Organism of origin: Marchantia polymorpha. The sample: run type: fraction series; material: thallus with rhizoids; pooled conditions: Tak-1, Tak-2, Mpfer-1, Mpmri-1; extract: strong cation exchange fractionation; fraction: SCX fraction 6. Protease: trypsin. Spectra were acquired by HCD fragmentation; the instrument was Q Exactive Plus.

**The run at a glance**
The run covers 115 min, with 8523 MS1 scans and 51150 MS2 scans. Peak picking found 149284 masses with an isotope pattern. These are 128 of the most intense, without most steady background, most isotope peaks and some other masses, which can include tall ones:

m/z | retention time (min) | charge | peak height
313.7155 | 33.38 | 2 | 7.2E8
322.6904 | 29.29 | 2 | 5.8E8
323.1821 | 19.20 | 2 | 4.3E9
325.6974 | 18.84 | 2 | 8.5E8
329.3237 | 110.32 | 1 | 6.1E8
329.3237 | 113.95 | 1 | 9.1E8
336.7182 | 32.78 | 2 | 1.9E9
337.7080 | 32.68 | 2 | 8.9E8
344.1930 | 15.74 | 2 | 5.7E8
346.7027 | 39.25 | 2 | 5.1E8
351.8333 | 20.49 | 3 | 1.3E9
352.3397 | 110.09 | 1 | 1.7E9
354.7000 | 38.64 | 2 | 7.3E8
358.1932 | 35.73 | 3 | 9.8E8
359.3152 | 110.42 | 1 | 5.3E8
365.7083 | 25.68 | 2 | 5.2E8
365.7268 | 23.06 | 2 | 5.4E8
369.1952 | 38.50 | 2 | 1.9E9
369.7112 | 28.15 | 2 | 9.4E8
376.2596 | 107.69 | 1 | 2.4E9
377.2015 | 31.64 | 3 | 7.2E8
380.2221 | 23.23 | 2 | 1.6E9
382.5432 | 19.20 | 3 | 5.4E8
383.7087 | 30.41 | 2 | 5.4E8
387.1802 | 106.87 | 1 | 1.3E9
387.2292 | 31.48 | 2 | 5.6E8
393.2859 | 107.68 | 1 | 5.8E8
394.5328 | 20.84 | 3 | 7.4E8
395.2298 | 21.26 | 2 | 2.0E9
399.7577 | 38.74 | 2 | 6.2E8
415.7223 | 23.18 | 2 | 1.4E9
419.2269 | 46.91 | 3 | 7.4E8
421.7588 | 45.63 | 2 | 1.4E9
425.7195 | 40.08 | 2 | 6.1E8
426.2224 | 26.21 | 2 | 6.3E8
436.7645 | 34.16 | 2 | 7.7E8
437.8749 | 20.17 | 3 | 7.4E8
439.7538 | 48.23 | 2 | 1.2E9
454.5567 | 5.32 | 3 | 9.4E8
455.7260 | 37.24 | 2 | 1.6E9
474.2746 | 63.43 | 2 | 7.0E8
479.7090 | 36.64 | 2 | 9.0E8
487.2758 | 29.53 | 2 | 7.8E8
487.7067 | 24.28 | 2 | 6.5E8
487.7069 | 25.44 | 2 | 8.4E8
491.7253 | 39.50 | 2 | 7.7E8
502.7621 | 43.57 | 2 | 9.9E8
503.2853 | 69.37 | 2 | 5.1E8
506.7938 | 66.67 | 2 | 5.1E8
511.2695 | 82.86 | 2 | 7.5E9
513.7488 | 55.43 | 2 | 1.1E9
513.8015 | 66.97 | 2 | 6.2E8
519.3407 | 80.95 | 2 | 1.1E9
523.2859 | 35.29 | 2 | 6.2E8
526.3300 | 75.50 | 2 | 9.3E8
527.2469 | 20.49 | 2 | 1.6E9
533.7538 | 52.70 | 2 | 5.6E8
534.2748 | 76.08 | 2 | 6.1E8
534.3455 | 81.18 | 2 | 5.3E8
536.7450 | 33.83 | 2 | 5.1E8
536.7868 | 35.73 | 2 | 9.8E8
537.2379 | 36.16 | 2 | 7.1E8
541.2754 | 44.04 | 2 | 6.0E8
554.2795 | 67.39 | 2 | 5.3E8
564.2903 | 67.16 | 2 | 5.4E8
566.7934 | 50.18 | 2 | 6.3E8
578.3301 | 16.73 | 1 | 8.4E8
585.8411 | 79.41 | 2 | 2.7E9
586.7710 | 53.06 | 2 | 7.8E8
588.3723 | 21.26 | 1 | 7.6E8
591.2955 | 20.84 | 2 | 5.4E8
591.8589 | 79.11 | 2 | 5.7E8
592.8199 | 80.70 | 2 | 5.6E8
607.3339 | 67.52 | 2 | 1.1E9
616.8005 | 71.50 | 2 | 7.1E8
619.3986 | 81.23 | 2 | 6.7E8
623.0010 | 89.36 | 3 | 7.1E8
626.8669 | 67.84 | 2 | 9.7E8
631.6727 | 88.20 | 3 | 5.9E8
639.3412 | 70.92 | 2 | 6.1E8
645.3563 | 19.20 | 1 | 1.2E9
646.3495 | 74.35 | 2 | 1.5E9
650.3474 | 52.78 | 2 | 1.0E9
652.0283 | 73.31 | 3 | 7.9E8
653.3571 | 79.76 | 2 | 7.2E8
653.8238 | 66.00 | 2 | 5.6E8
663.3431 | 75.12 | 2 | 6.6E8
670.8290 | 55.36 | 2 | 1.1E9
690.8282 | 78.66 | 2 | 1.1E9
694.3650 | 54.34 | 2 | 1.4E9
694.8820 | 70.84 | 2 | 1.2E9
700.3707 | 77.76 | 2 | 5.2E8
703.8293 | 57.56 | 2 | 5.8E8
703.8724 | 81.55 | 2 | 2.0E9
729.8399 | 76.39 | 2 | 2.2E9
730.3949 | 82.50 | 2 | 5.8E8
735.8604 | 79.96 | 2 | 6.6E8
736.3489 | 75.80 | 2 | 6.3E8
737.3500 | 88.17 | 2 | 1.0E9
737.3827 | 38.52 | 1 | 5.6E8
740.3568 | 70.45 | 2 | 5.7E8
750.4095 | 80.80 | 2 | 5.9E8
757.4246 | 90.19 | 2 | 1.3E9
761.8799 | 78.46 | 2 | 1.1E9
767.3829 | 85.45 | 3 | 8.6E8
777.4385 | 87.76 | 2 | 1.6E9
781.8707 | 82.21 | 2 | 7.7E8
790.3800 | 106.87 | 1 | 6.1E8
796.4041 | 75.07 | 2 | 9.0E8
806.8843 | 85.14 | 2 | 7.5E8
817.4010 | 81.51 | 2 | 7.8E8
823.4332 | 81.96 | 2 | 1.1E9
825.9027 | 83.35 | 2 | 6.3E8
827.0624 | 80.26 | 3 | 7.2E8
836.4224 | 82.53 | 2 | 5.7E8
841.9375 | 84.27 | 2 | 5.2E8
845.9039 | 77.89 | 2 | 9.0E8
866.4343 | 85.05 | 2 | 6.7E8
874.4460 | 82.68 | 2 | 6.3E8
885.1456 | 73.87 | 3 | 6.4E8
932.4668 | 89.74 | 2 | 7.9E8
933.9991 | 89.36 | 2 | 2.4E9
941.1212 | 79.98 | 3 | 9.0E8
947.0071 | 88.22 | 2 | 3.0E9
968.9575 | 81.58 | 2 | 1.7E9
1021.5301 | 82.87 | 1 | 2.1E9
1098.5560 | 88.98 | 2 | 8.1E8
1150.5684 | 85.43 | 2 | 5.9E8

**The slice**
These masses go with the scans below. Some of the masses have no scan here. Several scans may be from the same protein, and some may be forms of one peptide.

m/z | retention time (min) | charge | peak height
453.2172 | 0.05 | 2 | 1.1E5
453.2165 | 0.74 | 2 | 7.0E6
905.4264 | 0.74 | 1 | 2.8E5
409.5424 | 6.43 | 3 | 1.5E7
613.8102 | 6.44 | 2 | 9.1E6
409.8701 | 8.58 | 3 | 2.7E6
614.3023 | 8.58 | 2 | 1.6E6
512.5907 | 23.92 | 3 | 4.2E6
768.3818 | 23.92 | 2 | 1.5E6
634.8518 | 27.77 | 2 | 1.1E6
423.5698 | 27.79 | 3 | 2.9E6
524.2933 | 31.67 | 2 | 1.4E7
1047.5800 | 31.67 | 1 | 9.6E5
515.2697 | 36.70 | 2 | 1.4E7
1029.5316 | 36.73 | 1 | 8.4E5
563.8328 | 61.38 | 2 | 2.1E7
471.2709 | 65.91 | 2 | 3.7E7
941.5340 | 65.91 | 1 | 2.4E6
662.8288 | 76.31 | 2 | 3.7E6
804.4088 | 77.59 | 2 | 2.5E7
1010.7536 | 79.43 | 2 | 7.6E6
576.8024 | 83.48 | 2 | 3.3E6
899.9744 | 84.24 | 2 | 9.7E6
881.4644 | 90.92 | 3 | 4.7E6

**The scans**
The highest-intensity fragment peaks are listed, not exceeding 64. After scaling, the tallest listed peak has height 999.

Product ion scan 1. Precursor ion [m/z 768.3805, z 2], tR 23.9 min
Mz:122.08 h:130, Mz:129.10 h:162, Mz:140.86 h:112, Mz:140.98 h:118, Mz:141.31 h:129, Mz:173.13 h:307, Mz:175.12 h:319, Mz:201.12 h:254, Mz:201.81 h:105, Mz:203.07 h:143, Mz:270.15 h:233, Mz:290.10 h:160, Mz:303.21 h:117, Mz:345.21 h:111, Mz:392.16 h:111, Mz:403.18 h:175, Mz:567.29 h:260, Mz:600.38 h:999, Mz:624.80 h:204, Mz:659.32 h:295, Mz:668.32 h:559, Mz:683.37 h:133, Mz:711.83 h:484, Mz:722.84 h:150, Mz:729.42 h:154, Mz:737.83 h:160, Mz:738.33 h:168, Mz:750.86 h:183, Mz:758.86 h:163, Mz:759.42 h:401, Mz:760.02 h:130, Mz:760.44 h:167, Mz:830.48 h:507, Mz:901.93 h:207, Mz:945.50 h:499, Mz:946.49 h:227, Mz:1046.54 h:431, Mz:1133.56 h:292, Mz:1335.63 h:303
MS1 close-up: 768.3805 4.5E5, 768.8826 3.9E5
First choice: LSSDSTDTEPVTKR (very high, 99%)
Peak annotations:
a2 173.13
y1 175.12
b2 201.12
int. SD 203.07
b3-H2O 270.15
int. SSD 290.10
y2 303.21
b4 403.18
y10²⁺ 567.29
y5 600.38
y11²⁺ 624.80
y12-H2O²⁺ 659.32
y12²⁺ 668.32
y13²⁺ 711.83
y6 729.42
y7 830.48
y8 945.50
y9 1046.54
y10 1133.56
y12 1335.63

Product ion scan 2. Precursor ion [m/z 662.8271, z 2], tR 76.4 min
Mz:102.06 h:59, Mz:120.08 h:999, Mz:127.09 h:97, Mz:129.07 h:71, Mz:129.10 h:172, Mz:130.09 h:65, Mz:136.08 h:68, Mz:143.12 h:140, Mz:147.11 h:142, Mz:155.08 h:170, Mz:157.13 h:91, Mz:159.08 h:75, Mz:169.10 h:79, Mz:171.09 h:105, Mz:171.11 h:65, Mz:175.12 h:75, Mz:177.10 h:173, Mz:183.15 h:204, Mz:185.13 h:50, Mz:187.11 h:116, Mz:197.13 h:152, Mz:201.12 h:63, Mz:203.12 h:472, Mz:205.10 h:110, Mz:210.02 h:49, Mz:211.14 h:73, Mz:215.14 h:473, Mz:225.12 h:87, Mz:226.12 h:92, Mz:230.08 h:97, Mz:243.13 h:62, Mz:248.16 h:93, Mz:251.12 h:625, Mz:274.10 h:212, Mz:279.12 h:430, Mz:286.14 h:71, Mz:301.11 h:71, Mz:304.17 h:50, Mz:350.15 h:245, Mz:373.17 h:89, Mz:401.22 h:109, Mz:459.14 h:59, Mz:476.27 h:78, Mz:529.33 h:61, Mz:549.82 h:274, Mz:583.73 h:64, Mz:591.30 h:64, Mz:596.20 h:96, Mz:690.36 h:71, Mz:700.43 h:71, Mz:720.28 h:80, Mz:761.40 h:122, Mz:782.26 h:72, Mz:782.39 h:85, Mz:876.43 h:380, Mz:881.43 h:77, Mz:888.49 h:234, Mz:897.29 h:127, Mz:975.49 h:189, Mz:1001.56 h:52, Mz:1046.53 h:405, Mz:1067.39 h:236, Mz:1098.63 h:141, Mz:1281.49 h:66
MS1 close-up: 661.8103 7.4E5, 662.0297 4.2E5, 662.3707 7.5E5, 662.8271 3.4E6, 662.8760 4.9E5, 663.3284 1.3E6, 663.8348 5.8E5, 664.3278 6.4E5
First choice: FMAVDAVDEVTK (very high, 99%)
Peak annotations:
immonium E 102.06
immonium F 120.08
y1-H2O 129.10
y1-NH3 130.09
y1 147.11
y2 248.16
a2 251.12
b2 279.12
int. AVD 286.14
b3 350.15
y4 476.27
y5 591.30
y6 690.36
y7 761.40
y8 876.43
y9 975.49
y10 1046.53

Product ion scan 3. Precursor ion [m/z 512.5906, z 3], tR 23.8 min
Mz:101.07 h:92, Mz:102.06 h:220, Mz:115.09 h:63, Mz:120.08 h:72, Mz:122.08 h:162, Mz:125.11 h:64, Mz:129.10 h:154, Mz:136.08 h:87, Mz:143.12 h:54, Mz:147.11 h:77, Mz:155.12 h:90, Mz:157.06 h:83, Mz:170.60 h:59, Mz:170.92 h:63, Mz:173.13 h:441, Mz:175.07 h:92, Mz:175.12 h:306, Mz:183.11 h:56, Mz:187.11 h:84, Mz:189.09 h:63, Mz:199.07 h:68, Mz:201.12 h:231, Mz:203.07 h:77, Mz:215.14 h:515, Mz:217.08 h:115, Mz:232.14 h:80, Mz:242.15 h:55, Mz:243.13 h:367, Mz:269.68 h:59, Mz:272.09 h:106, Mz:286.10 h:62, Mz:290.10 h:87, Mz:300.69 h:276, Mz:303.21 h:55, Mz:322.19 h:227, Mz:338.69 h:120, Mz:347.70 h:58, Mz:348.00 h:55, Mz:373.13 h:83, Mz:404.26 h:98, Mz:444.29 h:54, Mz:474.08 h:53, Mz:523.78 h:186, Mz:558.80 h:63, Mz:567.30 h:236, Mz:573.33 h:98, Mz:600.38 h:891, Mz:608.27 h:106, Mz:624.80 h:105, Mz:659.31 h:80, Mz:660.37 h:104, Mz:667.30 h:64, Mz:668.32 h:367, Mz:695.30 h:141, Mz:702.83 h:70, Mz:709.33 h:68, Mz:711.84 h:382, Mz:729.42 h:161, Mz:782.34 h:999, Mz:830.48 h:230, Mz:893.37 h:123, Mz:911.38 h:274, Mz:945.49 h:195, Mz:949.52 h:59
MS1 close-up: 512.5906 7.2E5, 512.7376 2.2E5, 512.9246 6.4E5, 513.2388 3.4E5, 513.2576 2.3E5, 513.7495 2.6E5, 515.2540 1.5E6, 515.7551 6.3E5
The same neutral mass as scan 1, at another charge and at about the same time. Shared peaks include that scan's y5, y6, y7, y8, y10²⁺, y11²⁺, y12²⁺ and y13²⁺.
First choice: LSSDSTDTEPVTKR (very high, 99%)
Peak annotations:
immonium E 102.06
int. SS-H2O 157.06
a2 173.13
int. SS 175.07
y1 175.12
b2-H2O 183.11
int. ST 189.09
int. TD-H2O 199.07
b2 201.12
int. SD 203.07
int. TD 217.08
int. SSD-H2O 272.09
int. SSD 290.10
y5²⁺ 300.69
y2 303.21
y3 404.26
y9²⁺ 523.78
y10²⁺ 567.30
y5 600.38
y11²⁺ 624.80
y12-H2O²⁺ 659.31
y12²⁺ 668.32
y13-H2O²⁺ 702.83
y13²⁺ 711.84
y6 729.42
y7 830.48
y8 945.49

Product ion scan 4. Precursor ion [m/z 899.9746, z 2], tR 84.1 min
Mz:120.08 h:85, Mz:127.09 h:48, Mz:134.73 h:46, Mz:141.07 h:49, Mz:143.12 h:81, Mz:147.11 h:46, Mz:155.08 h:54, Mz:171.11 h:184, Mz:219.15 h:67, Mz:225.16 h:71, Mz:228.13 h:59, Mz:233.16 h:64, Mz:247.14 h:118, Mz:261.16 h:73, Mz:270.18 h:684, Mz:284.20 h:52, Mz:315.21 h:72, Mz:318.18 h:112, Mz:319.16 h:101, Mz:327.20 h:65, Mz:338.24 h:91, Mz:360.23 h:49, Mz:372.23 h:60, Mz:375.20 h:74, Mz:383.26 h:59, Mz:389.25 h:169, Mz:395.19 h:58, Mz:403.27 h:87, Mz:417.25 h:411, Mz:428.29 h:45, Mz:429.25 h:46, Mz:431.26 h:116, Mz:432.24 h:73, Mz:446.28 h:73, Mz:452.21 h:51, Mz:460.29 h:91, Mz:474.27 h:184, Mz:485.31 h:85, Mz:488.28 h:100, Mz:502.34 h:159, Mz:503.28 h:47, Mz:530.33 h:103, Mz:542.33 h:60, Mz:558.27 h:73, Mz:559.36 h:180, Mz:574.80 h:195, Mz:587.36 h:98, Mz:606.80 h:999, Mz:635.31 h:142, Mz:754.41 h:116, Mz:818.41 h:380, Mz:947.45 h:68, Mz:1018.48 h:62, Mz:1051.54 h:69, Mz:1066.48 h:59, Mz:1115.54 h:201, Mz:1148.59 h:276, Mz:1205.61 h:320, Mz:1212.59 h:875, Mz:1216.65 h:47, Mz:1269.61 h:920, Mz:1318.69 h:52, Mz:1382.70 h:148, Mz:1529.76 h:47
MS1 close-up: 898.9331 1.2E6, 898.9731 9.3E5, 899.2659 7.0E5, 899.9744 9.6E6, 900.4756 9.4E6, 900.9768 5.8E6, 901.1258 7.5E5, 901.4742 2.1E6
First choice: GIVFLGPPAEPM(+15.99)AALGDK (very high, 99%)
Peak annotations:
immonium F 120.08
int. GP-CO 127.09
a2 143.12
y1 147.11
int. GP 155.08
b2 171.11
int. VF-CO 219.15
int. FL-CO 233.16
int. VF 247.14
int. FL 261.16
b3 270.18
int. FLG 318.18
y3 319.16
int. IVF 360.23
a4 389.25
int. PPAE 395.19
b4 417.25
y4 432.24
a5 502.34
y5 503.28
b5 530.33
y11²⁺ 558.27
a6 559.36
y12-CH4SO²⁺ 574.80
b6 587.36
y12²⁺ 606.80
y13²⁺ 635.31
y8-CH4SO 754.41
y8 818.41
y9 947.45
y10 1018.48
y11-CH4SO 1051.54
y11 1115.54
y12-CH4SO 1148.59
y13-CH4SO 1205.61
y12 1212.59
y13 1269.61
y14 1382.70
y15 1529.76

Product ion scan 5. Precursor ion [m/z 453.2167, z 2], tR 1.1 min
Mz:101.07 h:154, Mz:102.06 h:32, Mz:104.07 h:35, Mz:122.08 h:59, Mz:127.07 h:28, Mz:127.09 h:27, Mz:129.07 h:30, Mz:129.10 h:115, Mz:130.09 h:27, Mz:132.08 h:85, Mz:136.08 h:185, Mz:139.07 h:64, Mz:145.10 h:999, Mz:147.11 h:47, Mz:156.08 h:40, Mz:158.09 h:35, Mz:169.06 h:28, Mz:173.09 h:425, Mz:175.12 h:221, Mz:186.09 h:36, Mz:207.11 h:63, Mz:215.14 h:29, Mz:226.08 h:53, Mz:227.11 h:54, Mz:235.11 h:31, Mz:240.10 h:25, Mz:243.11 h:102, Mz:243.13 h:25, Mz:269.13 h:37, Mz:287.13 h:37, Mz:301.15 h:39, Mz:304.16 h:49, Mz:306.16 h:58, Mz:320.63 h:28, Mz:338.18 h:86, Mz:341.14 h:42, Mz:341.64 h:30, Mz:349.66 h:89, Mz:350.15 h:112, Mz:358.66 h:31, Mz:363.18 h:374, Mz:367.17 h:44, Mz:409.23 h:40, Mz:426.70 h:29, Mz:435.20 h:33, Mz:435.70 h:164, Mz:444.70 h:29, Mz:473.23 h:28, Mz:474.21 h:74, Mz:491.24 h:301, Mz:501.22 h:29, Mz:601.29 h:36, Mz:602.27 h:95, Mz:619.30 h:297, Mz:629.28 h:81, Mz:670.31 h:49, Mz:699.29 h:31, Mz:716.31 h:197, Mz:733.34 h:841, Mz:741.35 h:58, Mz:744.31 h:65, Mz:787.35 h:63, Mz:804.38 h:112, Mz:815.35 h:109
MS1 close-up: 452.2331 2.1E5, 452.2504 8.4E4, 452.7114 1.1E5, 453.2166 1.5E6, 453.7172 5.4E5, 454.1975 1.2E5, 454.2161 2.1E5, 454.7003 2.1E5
First choice: TANQQGMR (very high, 99%)
Peak annotations:
immonium Q 101.07
a2 145.10
y1-NH3 158.09
b2 173.09
y1 175.12
int. AN 186.09
int. NQ 243.11
b3-H2O 269.13
b3 287.13
y2 306.16
y6-NH3²⁺ 358.66
y3 363.18
y6²⁺ 367.17
parent-NH3²⁺ 444.70
y4-H2O 473.23
y4-NH3 474.21
y4 491.24
y5-NH3 602.27
y5 619.30
y6-NH3 716.31
y6 733.34
y7-NH3 787.35
y7 804.38

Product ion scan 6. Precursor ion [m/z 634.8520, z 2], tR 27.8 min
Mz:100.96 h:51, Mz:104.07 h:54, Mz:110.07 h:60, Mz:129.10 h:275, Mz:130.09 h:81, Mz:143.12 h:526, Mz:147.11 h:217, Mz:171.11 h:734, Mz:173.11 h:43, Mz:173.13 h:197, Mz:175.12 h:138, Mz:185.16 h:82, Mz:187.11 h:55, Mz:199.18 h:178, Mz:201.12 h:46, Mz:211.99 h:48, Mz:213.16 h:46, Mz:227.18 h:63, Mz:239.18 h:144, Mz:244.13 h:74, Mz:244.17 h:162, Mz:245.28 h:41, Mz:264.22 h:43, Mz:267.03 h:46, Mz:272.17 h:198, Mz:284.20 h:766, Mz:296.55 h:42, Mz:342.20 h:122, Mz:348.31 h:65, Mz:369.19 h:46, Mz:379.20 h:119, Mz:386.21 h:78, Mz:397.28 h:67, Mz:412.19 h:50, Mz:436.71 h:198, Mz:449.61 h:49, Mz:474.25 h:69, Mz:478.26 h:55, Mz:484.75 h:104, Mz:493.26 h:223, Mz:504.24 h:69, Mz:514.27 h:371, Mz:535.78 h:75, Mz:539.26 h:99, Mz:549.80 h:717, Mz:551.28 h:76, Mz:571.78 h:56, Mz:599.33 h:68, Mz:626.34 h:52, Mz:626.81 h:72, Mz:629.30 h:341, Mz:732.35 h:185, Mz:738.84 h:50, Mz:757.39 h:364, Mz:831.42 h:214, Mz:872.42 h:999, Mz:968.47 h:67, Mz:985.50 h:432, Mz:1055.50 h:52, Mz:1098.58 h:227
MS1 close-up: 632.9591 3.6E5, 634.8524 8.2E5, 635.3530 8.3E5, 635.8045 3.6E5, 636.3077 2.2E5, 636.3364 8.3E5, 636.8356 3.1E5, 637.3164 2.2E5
First choice: AVLIDKDQNPR (very high, 99%)
Peak annotations:
a2 143.12
b2 171.11
y1 175.12
int. VL-CO 185.16
int. LI-CO 199.18
int. VL 213.16
int. LI 227.18
int. DK 244.13
y2 272.17
b3 284.20
int. LID 342.20
y3-NH3 369.19
y6²⁺ 379.20
y3 386.21
b4 397.28
y7²⁺ 436.71
y8-NH3²⁺ 484.75
y8²⁺ 493.26
y4 514.27
y9²⁺ 549.80
y10²⁺ 599.33
parent-NH3²⁺ 626.34
y5 629.30
y6 757.39
y7 872.42
y8-NH3 968.47
y8 985.50
y9 1098.58

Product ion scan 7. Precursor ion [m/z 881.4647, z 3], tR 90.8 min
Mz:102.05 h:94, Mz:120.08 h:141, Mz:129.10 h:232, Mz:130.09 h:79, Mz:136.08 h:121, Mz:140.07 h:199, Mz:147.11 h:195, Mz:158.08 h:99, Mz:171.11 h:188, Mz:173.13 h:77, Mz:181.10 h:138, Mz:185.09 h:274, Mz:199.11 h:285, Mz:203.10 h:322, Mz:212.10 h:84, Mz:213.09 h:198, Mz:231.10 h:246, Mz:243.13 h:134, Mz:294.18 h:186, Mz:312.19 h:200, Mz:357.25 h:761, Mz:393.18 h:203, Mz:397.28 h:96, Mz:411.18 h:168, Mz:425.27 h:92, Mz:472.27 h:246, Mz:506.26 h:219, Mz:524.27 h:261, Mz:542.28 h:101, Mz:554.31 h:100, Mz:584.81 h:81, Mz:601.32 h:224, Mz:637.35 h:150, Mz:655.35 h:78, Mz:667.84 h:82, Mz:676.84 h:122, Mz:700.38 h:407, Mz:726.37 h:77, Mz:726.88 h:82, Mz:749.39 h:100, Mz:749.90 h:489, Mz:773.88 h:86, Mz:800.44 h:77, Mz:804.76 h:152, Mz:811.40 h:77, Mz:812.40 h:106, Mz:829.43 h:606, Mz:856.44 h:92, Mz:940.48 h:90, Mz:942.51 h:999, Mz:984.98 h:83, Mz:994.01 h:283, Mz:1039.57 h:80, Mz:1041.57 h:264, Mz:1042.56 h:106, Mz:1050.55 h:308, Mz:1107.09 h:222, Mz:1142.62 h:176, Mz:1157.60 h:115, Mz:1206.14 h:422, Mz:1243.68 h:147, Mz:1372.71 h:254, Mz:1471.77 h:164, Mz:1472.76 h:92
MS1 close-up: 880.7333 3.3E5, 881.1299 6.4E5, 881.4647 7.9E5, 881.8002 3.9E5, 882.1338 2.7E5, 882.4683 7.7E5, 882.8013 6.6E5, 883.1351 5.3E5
First choice: ETPTLIEEEKVETTVLEVEDPLK with an M+1 precursor (very high, 99%)
Peak annotations:
a1 102.05
y1-H2O 129.10
y1-NH3 130.09
y1 147.11
int. TP-CO 171.11
int. TP-H2O 181.10
int. TP 199.11
a2 203.10
b2-H2O 213.09
b2 231.10
int. IE 243.13
int. PTL-H2O 294.18
int. PTL 312.19
y3 357.25
b4-H2O 411.18
int. PTLI 425.27
y4 472.27
b5-H2O 524.27
b5 542.28
int. PTLIE 554.31
y5 601.32
b6-H2O 637.35
y6 700.38
y14²⁺ 800.44
y7-NH3 812.40
y7 829.43
y15-NH3²⁺ 856.44
y8 942.51
y17²⁺ 994.01
y9 1041.57
y18²⁺ 1050.55
y19²⁺ 1107.09
y10 1142.62
y20²⁺ 1157.60
y21²⁺ 1206.14
y11 1243.68
y12 1372.71
y13 1471.77

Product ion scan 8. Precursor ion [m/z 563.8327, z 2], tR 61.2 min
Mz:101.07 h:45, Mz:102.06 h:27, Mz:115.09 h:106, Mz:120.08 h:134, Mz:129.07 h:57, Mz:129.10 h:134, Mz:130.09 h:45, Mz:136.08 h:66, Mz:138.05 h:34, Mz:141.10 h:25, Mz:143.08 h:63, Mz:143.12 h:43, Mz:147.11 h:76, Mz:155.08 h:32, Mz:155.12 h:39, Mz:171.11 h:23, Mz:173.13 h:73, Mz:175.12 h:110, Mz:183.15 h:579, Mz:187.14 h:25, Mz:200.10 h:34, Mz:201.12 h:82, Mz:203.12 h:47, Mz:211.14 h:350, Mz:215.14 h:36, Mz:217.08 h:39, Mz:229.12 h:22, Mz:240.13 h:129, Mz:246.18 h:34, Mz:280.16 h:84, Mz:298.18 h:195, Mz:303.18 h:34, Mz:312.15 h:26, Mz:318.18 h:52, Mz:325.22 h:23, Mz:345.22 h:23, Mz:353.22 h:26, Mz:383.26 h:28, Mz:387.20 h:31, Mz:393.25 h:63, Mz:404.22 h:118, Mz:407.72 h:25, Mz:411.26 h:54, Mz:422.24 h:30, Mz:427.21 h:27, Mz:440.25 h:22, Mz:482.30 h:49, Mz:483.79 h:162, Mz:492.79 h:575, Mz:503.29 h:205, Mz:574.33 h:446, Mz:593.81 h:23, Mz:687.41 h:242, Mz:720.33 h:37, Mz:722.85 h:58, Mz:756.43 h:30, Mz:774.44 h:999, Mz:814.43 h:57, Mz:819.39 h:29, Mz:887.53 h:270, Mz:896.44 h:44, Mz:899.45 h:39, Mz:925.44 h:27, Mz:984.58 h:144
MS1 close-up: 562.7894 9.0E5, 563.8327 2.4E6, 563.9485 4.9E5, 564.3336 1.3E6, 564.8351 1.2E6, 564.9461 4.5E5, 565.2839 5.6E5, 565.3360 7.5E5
First choice: AAPLSLAVTQR (very high, 99%)
Peak annotations:
immonium Q 101.07
a2 115.09
b2 143.08
int. AV-CO 143.12
int. AV 171.11
int. LS-CO 173.13
y1 175.12
int. PL-CO 183.15
int. LS 201.12
int. PL 211.14
b3 240.13
int. PLS-H2O 280.16
int. PLS 298.18
y2 303.18
a4 325.22
b4 353.22
y3-NH3 387.20
y3 404.22
int. PLSL 411.26
b5-H2O 422.24
b5 440.25
int. PLSLA 482.30
y9-H2O²⁺ 483.79
y9²⁺ 492.79
y4 503.29
y5 574.33
y6 687.41
y7-H2O 756.43
y7 774.44
y8 887.53
y9 984.58

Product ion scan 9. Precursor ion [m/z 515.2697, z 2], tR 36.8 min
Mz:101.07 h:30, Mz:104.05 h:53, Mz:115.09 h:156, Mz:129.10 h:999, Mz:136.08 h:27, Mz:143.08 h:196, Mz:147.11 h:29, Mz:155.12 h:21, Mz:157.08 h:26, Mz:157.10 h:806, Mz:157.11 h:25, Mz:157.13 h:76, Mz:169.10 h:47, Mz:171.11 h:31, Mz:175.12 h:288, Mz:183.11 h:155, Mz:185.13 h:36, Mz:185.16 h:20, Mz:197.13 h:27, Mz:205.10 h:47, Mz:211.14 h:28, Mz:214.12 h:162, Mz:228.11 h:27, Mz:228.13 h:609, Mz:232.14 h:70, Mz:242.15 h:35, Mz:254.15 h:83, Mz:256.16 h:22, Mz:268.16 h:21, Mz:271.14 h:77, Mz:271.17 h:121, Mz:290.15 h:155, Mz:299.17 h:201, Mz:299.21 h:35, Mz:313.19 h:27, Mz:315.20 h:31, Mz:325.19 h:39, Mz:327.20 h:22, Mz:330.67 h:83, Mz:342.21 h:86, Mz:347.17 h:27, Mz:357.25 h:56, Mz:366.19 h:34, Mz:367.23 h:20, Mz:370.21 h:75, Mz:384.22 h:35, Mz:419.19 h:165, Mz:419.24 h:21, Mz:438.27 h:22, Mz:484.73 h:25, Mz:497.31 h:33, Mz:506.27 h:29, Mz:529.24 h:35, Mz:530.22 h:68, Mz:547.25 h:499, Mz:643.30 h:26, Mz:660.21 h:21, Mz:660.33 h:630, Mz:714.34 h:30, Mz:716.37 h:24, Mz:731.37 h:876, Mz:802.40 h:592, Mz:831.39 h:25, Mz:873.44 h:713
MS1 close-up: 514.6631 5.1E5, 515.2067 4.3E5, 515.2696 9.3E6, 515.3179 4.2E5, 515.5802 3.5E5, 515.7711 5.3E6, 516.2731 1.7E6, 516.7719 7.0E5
First choice: GVAAALQEDR (very high, 99%)
Peak annotations:
immonium Q 101.07
int. AA-CO 115.09
a2 129.10
int. AA 143.08
b2 157.10
int. AL-CO 157.13
int. VA 171.11
y1 175.12
int. AL 185.13
int. AAA 214.12
b3 228.13
int. LQ 242.15
int. AAL 256.16
a4 271.17
y2 290.15
b4 299.17
int. ALQ 313.19
int. AAAL 327.20
y5²⁺ 330.67
a5 342.21
y6²⁺ 366.19
b5 370.21
int. AALQ 384.22
y3 419.19
parent-H2O²⁺ 506.27
y4-H2O 529.24
y4-NH3 530.22
y4 547.25
y5-NH3 643.30
y5 660.33
y6-NH3 714.34
y6 731.37
y7 802.40
y8 873.44

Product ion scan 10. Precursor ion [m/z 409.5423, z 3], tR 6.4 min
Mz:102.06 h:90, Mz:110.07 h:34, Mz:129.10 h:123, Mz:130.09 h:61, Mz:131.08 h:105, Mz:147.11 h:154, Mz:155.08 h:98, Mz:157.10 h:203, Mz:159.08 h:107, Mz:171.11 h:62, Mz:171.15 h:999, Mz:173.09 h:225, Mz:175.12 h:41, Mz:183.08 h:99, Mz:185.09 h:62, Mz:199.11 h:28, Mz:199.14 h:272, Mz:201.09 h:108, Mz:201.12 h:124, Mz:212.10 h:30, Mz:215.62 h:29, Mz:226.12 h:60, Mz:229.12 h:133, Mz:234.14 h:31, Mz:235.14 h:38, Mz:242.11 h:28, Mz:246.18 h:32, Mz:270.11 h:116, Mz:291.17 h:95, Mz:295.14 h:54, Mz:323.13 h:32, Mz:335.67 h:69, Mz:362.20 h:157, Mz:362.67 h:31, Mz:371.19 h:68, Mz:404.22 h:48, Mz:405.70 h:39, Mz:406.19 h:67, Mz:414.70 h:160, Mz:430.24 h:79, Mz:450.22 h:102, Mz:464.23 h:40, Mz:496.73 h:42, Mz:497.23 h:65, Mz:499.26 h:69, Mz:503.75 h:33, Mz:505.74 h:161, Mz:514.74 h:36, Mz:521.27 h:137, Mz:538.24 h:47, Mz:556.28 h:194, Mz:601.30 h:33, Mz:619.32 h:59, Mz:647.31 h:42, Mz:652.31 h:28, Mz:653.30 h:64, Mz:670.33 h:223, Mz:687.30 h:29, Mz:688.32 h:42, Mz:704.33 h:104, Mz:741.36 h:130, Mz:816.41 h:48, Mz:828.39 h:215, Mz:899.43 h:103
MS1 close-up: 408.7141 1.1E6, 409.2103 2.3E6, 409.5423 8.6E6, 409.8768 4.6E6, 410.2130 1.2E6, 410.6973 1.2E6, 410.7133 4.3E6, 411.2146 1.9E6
First choice: VVEASANGHAGSK (very high, 99%)
Peak annotations:
immonium E 102.06
immonium H 110.07
y1-H2O 129.10
y1-NH3 130.09
int. AS-CO 131.08
y1 147.11
int. AS 159.08
a2 171.15
y4-NH3²⁺ 173.09
int. EA-H2O 183.08
b2 199.14
int. EA 201.09
int. VE-CO 201.12
int. VE 229.12
y2 234.14
y3 291.17
y7²⁺ 335.67
y4 362.20
y8-NH3²⁺ 362.67
y8²⁺ 371.19
y9-H2O²⁺ 405.70
y9-NH3²⁺ 406.19
y9²⁺ 414.70
y10²⁺ 450.22
y5 499.26
y11-H2O²⁺ 505.74
y11²⁺ 514.74
y6 556.28
y7-H2O 652.31
y7-NH3 653.30
y7 670.33
y8 741.36
y9 828.39
y10 899.43

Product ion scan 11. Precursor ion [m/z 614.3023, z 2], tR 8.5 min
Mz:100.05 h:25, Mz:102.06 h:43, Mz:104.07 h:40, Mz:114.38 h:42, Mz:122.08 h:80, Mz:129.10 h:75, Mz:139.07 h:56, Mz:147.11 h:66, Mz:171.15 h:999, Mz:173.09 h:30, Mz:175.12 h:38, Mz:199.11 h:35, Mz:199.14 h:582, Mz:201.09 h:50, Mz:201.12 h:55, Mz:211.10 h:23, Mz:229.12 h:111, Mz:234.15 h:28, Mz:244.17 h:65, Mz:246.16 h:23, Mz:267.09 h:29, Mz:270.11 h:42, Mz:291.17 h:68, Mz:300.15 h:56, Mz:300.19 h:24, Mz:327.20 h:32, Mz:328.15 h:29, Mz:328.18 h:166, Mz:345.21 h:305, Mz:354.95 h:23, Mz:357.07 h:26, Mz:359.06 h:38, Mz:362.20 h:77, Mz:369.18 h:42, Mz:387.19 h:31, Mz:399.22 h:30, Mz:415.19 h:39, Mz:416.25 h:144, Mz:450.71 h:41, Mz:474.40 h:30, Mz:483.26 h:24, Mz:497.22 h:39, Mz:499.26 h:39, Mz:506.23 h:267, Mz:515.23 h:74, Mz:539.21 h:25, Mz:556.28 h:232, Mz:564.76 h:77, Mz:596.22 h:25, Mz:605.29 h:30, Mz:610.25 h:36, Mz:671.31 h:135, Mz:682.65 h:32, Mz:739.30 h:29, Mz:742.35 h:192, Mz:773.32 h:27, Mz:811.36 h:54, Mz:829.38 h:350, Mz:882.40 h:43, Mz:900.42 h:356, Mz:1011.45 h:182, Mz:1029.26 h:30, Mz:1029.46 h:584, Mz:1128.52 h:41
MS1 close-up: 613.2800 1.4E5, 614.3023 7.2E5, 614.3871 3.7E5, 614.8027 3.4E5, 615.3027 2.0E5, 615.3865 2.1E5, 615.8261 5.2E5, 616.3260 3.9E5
Relative to scan 10, this peptide measures about 0.98 Da heavier. Shared peaks include that scan's b2, y1, y2, y3, y4, y5 and y6. Moved by the same mass, divided by the ion's charge: scan 10's y7 to 671.31, y8 to 742.35, y9 to 829.38, y9²⁺ to 415.19, y10 to 900.42.
First choice: VVEASAN(+0.98)GHAGSK (very high, 99%)
Peak annotations:
immonium E 102.06
y1-H2O 129.10
y1 147.11
a2 171.15
int. EA-CO 173.09
b2 199.14
int. EA 201.09
int. VE-CO 201.12
int. VE 229.12
y2 234.15
y3 291.17
int. VEA 300.15
a3 300.19
b3 328.18
y4 362.20
int. VEAS 387.19
b4 399.22
y9²⁺ 415.19
y10²⁺ 450.71
y5 499.26
y11-H2O²⁺ 506.23
y11²⁺ 515.23
y6 556.28
y12²⁺ 564.76
parent-H2O²⁺ 605.29
y7 671.31
y8 742.35
y9-H2O 811.36
y9 829.38
y10-H2O 882.40
y10 900.42
y11-H2O 1011.45
y11 1029.46
y12 1128.52

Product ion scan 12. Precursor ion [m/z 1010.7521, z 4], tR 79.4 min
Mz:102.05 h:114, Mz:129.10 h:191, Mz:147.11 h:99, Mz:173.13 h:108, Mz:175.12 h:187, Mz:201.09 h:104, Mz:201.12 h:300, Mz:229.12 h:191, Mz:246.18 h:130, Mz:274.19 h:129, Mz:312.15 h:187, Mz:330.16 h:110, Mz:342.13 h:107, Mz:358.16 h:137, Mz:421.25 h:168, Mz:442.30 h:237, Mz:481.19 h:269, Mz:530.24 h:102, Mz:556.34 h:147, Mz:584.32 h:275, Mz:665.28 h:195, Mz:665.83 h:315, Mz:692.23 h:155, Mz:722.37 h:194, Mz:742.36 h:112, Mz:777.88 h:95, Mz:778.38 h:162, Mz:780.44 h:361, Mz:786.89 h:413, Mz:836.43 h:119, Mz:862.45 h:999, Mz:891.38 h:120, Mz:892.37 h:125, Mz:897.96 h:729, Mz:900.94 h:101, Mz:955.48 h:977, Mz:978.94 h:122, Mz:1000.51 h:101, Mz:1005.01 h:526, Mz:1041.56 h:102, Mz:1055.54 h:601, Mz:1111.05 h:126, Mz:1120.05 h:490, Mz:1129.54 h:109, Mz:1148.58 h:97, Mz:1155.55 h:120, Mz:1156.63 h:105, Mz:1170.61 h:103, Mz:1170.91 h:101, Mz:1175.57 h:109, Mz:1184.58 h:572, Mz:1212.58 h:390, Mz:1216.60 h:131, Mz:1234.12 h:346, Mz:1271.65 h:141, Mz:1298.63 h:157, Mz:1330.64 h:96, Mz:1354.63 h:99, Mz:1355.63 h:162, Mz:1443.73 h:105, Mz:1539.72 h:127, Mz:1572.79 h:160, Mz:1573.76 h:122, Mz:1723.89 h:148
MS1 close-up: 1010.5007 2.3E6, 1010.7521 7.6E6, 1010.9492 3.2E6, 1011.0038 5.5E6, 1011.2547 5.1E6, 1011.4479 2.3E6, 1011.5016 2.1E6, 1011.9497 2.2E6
First choice: LSEAETSLKQENLEVEETVDAPQNLDDKEVENPVVK with an M+1 precursor (very high, 99%)
Peak annotations:
immonium E 102.05
y1-H2O 129.10
y1 147.11
y3²⁺ 173.13
int. EA 201.09
b2 201.12
int. EV 229.12
y2 246.18
b3-H2O 312.15
b3 330.16
int. EVE 358.16
y4 442.30
b5 530.24
y5 556.34
b12²⁺ 665.83
b13²⁺ 722.37
b14-H2O²⁺ 777.88
b14-NH3²⁺ 778.38
b14²⁺ 786.89
b15²⁺ 836.43
y15²⁺ 862.45
y16²⁺ 897.96
b16²⁺ 900.94
y17²⁺ 955.48
y18²⁺ 1005.01
y19²⁺ 1055.54
y20-H2O²⁺ 1111.05
y20²⁺ 1120.05
y10 1156.63
y21-H2O²⁺ 1175.57
y21²⁺ 1184.58
b11 1216.60
y22²⁺ 1234.12
y11 1271.65
y23²⁺ 1298.63
b12 1330.64
b13 1443.73
b14 1572.79
y15 1723.89

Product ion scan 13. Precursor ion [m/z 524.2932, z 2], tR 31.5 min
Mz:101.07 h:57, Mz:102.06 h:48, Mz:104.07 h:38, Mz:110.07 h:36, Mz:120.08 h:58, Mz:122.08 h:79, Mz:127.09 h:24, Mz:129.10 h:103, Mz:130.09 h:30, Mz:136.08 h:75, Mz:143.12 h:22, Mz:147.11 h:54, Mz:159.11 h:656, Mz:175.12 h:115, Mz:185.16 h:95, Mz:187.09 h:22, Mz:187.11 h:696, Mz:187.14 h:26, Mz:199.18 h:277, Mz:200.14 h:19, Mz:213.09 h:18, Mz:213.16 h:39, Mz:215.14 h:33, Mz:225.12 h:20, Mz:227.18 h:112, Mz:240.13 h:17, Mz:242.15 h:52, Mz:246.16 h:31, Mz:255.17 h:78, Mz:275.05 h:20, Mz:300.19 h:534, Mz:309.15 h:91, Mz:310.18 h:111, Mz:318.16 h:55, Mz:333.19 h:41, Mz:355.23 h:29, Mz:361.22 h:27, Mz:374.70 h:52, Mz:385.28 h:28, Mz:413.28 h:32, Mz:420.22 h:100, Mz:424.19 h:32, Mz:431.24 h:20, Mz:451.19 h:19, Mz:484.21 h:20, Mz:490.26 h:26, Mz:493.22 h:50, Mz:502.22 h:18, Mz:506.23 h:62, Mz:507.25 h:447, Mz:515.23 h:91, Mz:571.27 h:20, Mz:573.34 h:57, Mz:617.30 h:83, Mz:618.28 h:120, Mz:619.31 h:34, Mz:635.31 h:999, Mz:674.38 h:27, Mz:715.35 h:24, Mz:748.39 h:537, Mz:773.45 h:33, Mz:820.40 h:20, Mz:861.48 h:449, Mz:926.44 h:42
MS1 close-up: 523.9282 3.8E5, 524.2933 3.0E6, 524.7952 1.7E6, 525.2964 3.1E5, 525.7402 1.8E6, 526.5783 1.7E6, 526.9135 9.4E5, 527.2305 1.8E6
First choice: SVLIQSSSAR (very high, 99%)
Peak annotations:
immonium Q 101.07
a2 159.11
y1 175.12
int. VL-CO 185.16
b2 187.11
int. LI-CO 199.18
int. VL 213.16
int. LI 227.18
int. IQ 242.15
y2 246.16
b3 300.19
y6-H2O²⁺ 309.15
y6²⁺ 318.16
y3 333.19
int. LIQ 355.23
y7²⁺ 374.70
a4 385.28
b4 413.28
y4 420.22
y8²⁺ 431.24
y5 507.25
y6-H2O 617.30
y6-NH3 618.28
y6 635.31
y7 748.39
y8 861.48

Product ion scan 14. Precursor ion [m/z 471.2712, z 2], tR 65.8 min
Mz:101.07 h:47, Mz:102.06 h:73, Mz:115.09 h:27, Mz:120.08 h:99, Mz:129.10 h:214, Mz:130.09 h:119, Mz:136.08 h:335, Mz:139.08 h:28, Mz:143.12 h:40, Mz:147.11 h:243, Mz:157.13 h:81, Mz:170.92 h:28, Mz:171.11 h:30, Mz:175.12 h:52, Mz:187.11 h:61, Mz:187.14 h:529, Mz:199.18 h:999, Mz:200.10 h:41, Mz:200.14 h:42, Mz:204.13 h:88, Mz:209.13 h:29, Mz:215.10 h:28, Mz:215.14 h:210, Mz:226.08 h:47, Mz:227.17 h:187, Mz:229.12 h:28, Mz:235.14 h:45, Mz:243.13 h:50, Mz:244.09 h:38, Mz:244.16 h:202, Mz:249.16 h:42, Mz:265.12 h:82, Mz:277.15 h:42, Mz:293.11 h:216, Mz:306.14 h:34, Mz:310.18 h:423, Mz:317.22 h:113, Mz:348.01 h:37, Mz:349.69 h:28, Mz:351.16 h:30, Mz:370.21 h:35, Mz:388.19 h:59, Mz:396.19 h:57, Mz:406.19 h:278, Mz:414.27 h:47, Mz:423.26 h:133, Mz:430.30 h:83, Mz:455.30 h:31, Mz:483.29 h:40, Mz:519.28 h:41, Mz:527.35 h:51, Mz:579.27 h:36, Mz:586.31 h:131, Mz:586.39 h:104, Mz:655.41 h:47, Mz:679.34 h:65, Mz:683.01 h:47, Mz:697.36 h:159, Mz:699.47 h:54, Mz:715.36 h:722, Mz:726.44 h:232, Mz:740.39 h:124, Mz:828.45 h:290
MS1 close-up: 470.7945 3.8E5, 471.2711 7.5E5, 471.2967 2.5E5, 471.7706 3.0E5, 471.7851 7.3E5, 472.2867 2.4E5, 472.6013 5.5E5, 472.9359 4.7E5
First choice: LIEYLYK (very high, 99%)
Peak annotations:
immonium E 102.06
y1-H2O 129.10
y1-NH3 130.09
immonium Y 136.08
y1 147.11
a2 199.18
b2 227.17
int. IE 243.13
int. YL-CO 249.16
int. EY-CO 265.12
int. YL 277.15
int. EY 293.11
y2 310.18
int. IEY-H2O 388.19
int. IEY 406.19
y3 423.26
b4 519.28
y5-H2O 697.36
y5 715.36
y6 828.45
Likely co-fragmented peptide: TLAQLGLPK (2+, m/z 470.79): b2 215.14, y2 244.16, y4 414.27, y5 527.35, y6 655.41, y7 726.44

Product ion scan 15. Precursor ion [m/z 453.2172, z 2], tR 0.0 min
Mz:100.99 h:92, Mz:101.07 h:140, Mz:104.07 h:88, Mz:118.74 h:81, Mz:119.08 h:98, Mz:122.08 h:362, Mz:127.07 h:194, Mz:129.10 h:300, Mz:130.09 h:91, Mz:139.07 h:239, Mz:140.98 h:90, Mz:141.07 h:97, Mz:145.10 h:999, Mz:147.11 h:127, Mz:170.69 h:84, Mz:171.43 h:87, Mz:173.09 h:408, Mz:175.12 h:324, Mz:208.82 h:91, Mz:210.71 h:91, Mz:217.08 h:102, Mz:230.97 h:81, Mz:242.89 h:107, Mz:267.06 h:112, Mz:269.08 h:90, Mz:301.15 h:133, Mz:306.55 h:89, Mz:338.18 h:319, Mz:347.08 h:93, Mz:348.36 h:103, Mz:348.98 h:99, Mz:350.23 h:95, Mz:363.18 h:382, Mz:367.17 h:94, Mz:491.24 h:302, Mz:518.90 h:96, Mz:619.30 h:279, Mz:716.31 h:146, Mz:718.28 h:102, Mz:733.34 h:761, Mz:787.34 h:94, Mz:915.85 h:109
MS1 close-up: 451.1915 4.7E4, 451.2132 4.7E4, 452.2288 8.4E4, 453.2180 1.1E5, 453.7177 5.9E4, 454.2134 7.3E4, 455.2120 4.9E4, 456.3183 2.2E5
The same precursor as scan 5. The peaks in common include scan 5's b2, y1, y3, y4, y5, y6 and y6²⁺.
First choice: TANQQGMR (very high, 99%)
Peak annotations:
immonium Q 101.07
a2 145.10
b2 173.09
y1 175.12
y3 363.18
y6²⁺ 367.17
y4 491.24
y5 619.30
y6-NH3 716.31
y6 733.34
y7-NH3 787.34

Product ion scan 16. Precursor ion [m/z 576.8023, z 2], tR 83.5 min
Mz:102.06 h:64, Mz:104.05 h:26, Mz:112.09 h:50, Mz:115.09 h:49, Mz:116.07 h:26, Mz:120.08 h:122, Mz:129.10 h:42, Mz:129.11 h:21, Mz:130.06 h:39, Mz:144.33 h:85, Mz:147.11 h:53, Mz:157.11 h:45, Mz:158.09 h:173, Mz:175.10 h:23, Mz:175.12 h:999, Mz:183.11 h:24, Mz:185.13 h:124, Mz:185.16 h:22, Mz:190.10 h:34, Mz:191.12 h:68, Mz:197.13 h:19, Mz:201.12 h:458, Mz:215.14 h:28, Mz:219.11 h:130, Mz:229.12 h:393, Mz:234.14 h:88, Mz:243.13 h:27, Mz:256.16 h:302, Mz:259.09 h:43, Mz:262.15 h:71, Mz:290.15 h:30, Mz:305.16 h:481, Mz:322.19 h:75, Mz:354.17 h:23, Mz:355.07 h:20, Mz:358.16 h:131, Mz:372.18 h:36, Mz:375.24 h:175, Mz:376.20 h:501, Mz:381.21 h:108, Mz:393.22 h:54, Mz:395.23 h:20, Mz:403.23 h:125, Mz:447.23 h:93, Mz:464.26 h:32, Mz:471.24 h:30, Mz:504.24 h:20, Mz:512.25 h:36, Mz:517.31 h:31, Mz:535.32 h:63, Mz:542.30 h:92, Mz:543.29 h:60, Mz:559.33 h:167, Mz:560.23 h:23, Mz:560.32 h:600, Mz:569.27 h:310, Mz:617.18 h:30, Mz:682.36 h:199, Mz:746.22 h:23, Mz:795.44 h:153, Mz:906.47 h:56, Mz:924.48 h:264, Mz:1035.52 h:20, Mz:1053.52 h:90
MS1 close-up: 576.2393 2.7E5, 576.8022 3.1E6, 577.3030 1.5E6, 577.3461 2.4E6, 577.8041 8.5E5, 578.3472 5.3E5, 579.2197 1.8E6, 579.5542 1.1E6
First choice: VEELLGMFSK (very high, 99%)
Peak annotations:
immonium E 102.06
immonium M 104.05
immonium F 120.08
y1-H2O 129.10
y1 147.11
a2 201.12
b2 229.12
y2 234.14
int. EEL-H2O 354.17
b3 358.16
int. EEL 372.18
y3 381.21
b4 471.24
y4 512.25
y5 569.27
y6 682.36
y7 795.44
y8-H2O 906.47
y8 924.48
y9-H2O 1035.52
y9 1053.52

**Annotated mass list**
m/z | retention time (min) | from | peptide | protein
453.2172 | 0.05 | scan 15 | TANQQGMR | rpl20
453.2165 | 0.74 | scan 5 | TANQQGMR | rpl20
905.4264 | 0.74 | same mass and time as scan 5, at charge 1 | TANQQGMR | rpl20
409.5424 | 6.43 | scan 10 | VVEASANGHAGSK | Uncharacterized protein (A0A176WL04)
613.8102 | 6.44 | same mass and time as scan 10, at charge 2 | VVEASANGHAGSK | Uncharacterized protein (A0A176WL04)
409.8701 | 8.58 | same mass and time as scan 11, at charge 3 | VVEASAN(+0.98)GHAGSK | Uncharacterized protein (A0A176WL04)
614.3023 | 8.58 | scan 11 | VVEASAN(+0.98)GHAGSK | Uncharacterized protein (A0A176WL04)
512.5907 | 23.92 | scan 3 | LSSDSTDTEPVTKR | MBD domain-containing protein (A0A176W8J5)
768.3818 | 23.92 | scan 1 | LSSDSTDTEPVTKR | MBD domain-containing protein (A0A176W8J5)
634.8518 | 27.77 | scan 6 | AVLIDKDQNPR | 3-hydroxyisobutyryl-CoA hydrolase (A0A176WP46)
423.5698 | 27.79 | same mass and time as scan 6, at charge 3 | AVLIDKDQNPR | 3-hydroxyisobutyryl-CoA hydrolase (A0A176WP46)
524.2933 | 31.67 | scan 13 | SVLIQSSSAR | 3-hydroxyisobutyryl-CoA hydrolase (A0A176WP46)
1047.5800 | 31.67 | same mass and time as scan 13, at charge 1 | SVLIQSSSAR | 3-hydroxyisobutyryl-CoA hydrolase (A0A176WP46)
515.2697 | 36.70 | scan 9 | GVAAALQEDR | 3-hydroxyisobutyryl-CoA hydrolase (A0A176WP46)
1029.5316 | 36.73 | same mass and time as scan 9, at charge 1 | GVAAALQEDR | 3-hydroxyisobutyryl-CoA hydrolase (A0A176WP46)
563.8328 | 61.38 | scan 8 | AAPLSLAVTQR | 3-hydroxyisobutyryl-CoA hydrolase (A0A176WP46)
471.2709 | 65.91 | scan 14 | LIEYLYK | rpl20
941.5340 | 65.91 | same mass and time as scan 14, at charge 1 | LIEYLYK | rpl20
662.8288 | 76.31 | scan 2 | FMAVDAVDEVTK | MBD domain-containing protein (A0A176W8J5)
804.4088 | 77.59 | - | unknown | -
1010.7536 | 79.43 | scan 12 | LSEAETSLKQENLEVEETVDAPQNLDDKEVENPVVK with an M+1 precursor | MBD domain-containing protein (A0A176W8J5)
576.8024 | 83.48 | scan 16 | VEELLGMFSK | 3-hydroxyisobutyryl-CoA hydrolase (A0A176WP46)
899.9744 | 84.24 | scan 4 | GIVFLGPPAEPM(+15.99)AALGDK | Uncharacterized protein (A0A176WL04)
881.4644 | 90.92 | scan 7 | ETPTLIEEEKVETTVLEVEDPLK with an M+1 precursor | MBD domain-containing protein (A0A176W8J5)

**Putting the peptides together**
- Scans 1, 2, 3, 7 and 12: 4 peptides of MBD domain-containing protein (AXG93_3102s1610, A0A176W8J5). These scans cover residues 96-109 and 258-328 of its 840 residues.
- Scans 4, 10 and 11: 2 peptides of Uncharacterized protein (AXG93_399s1250, A0A176WL04). These scans cover residues 2-14 and 143-160 of its 2243 residues.
- Scans 5, 14 and 15: 2 peptides of Large ribosomal subunit protein bL20c (rpl20, P06385). These scans cover residues 34-41 and 79-85 of its 116 residues.
- Scans 6, 8, 9, 13 and 16: 5 peptides of 3-hydroxyisobutyryl-CoA hydrolase (AXG93_1587s1180, A0A176WP46). These scans cover residues 61-70, 80-89, 225-234, 291-301 and 346-356 of its 384 residues.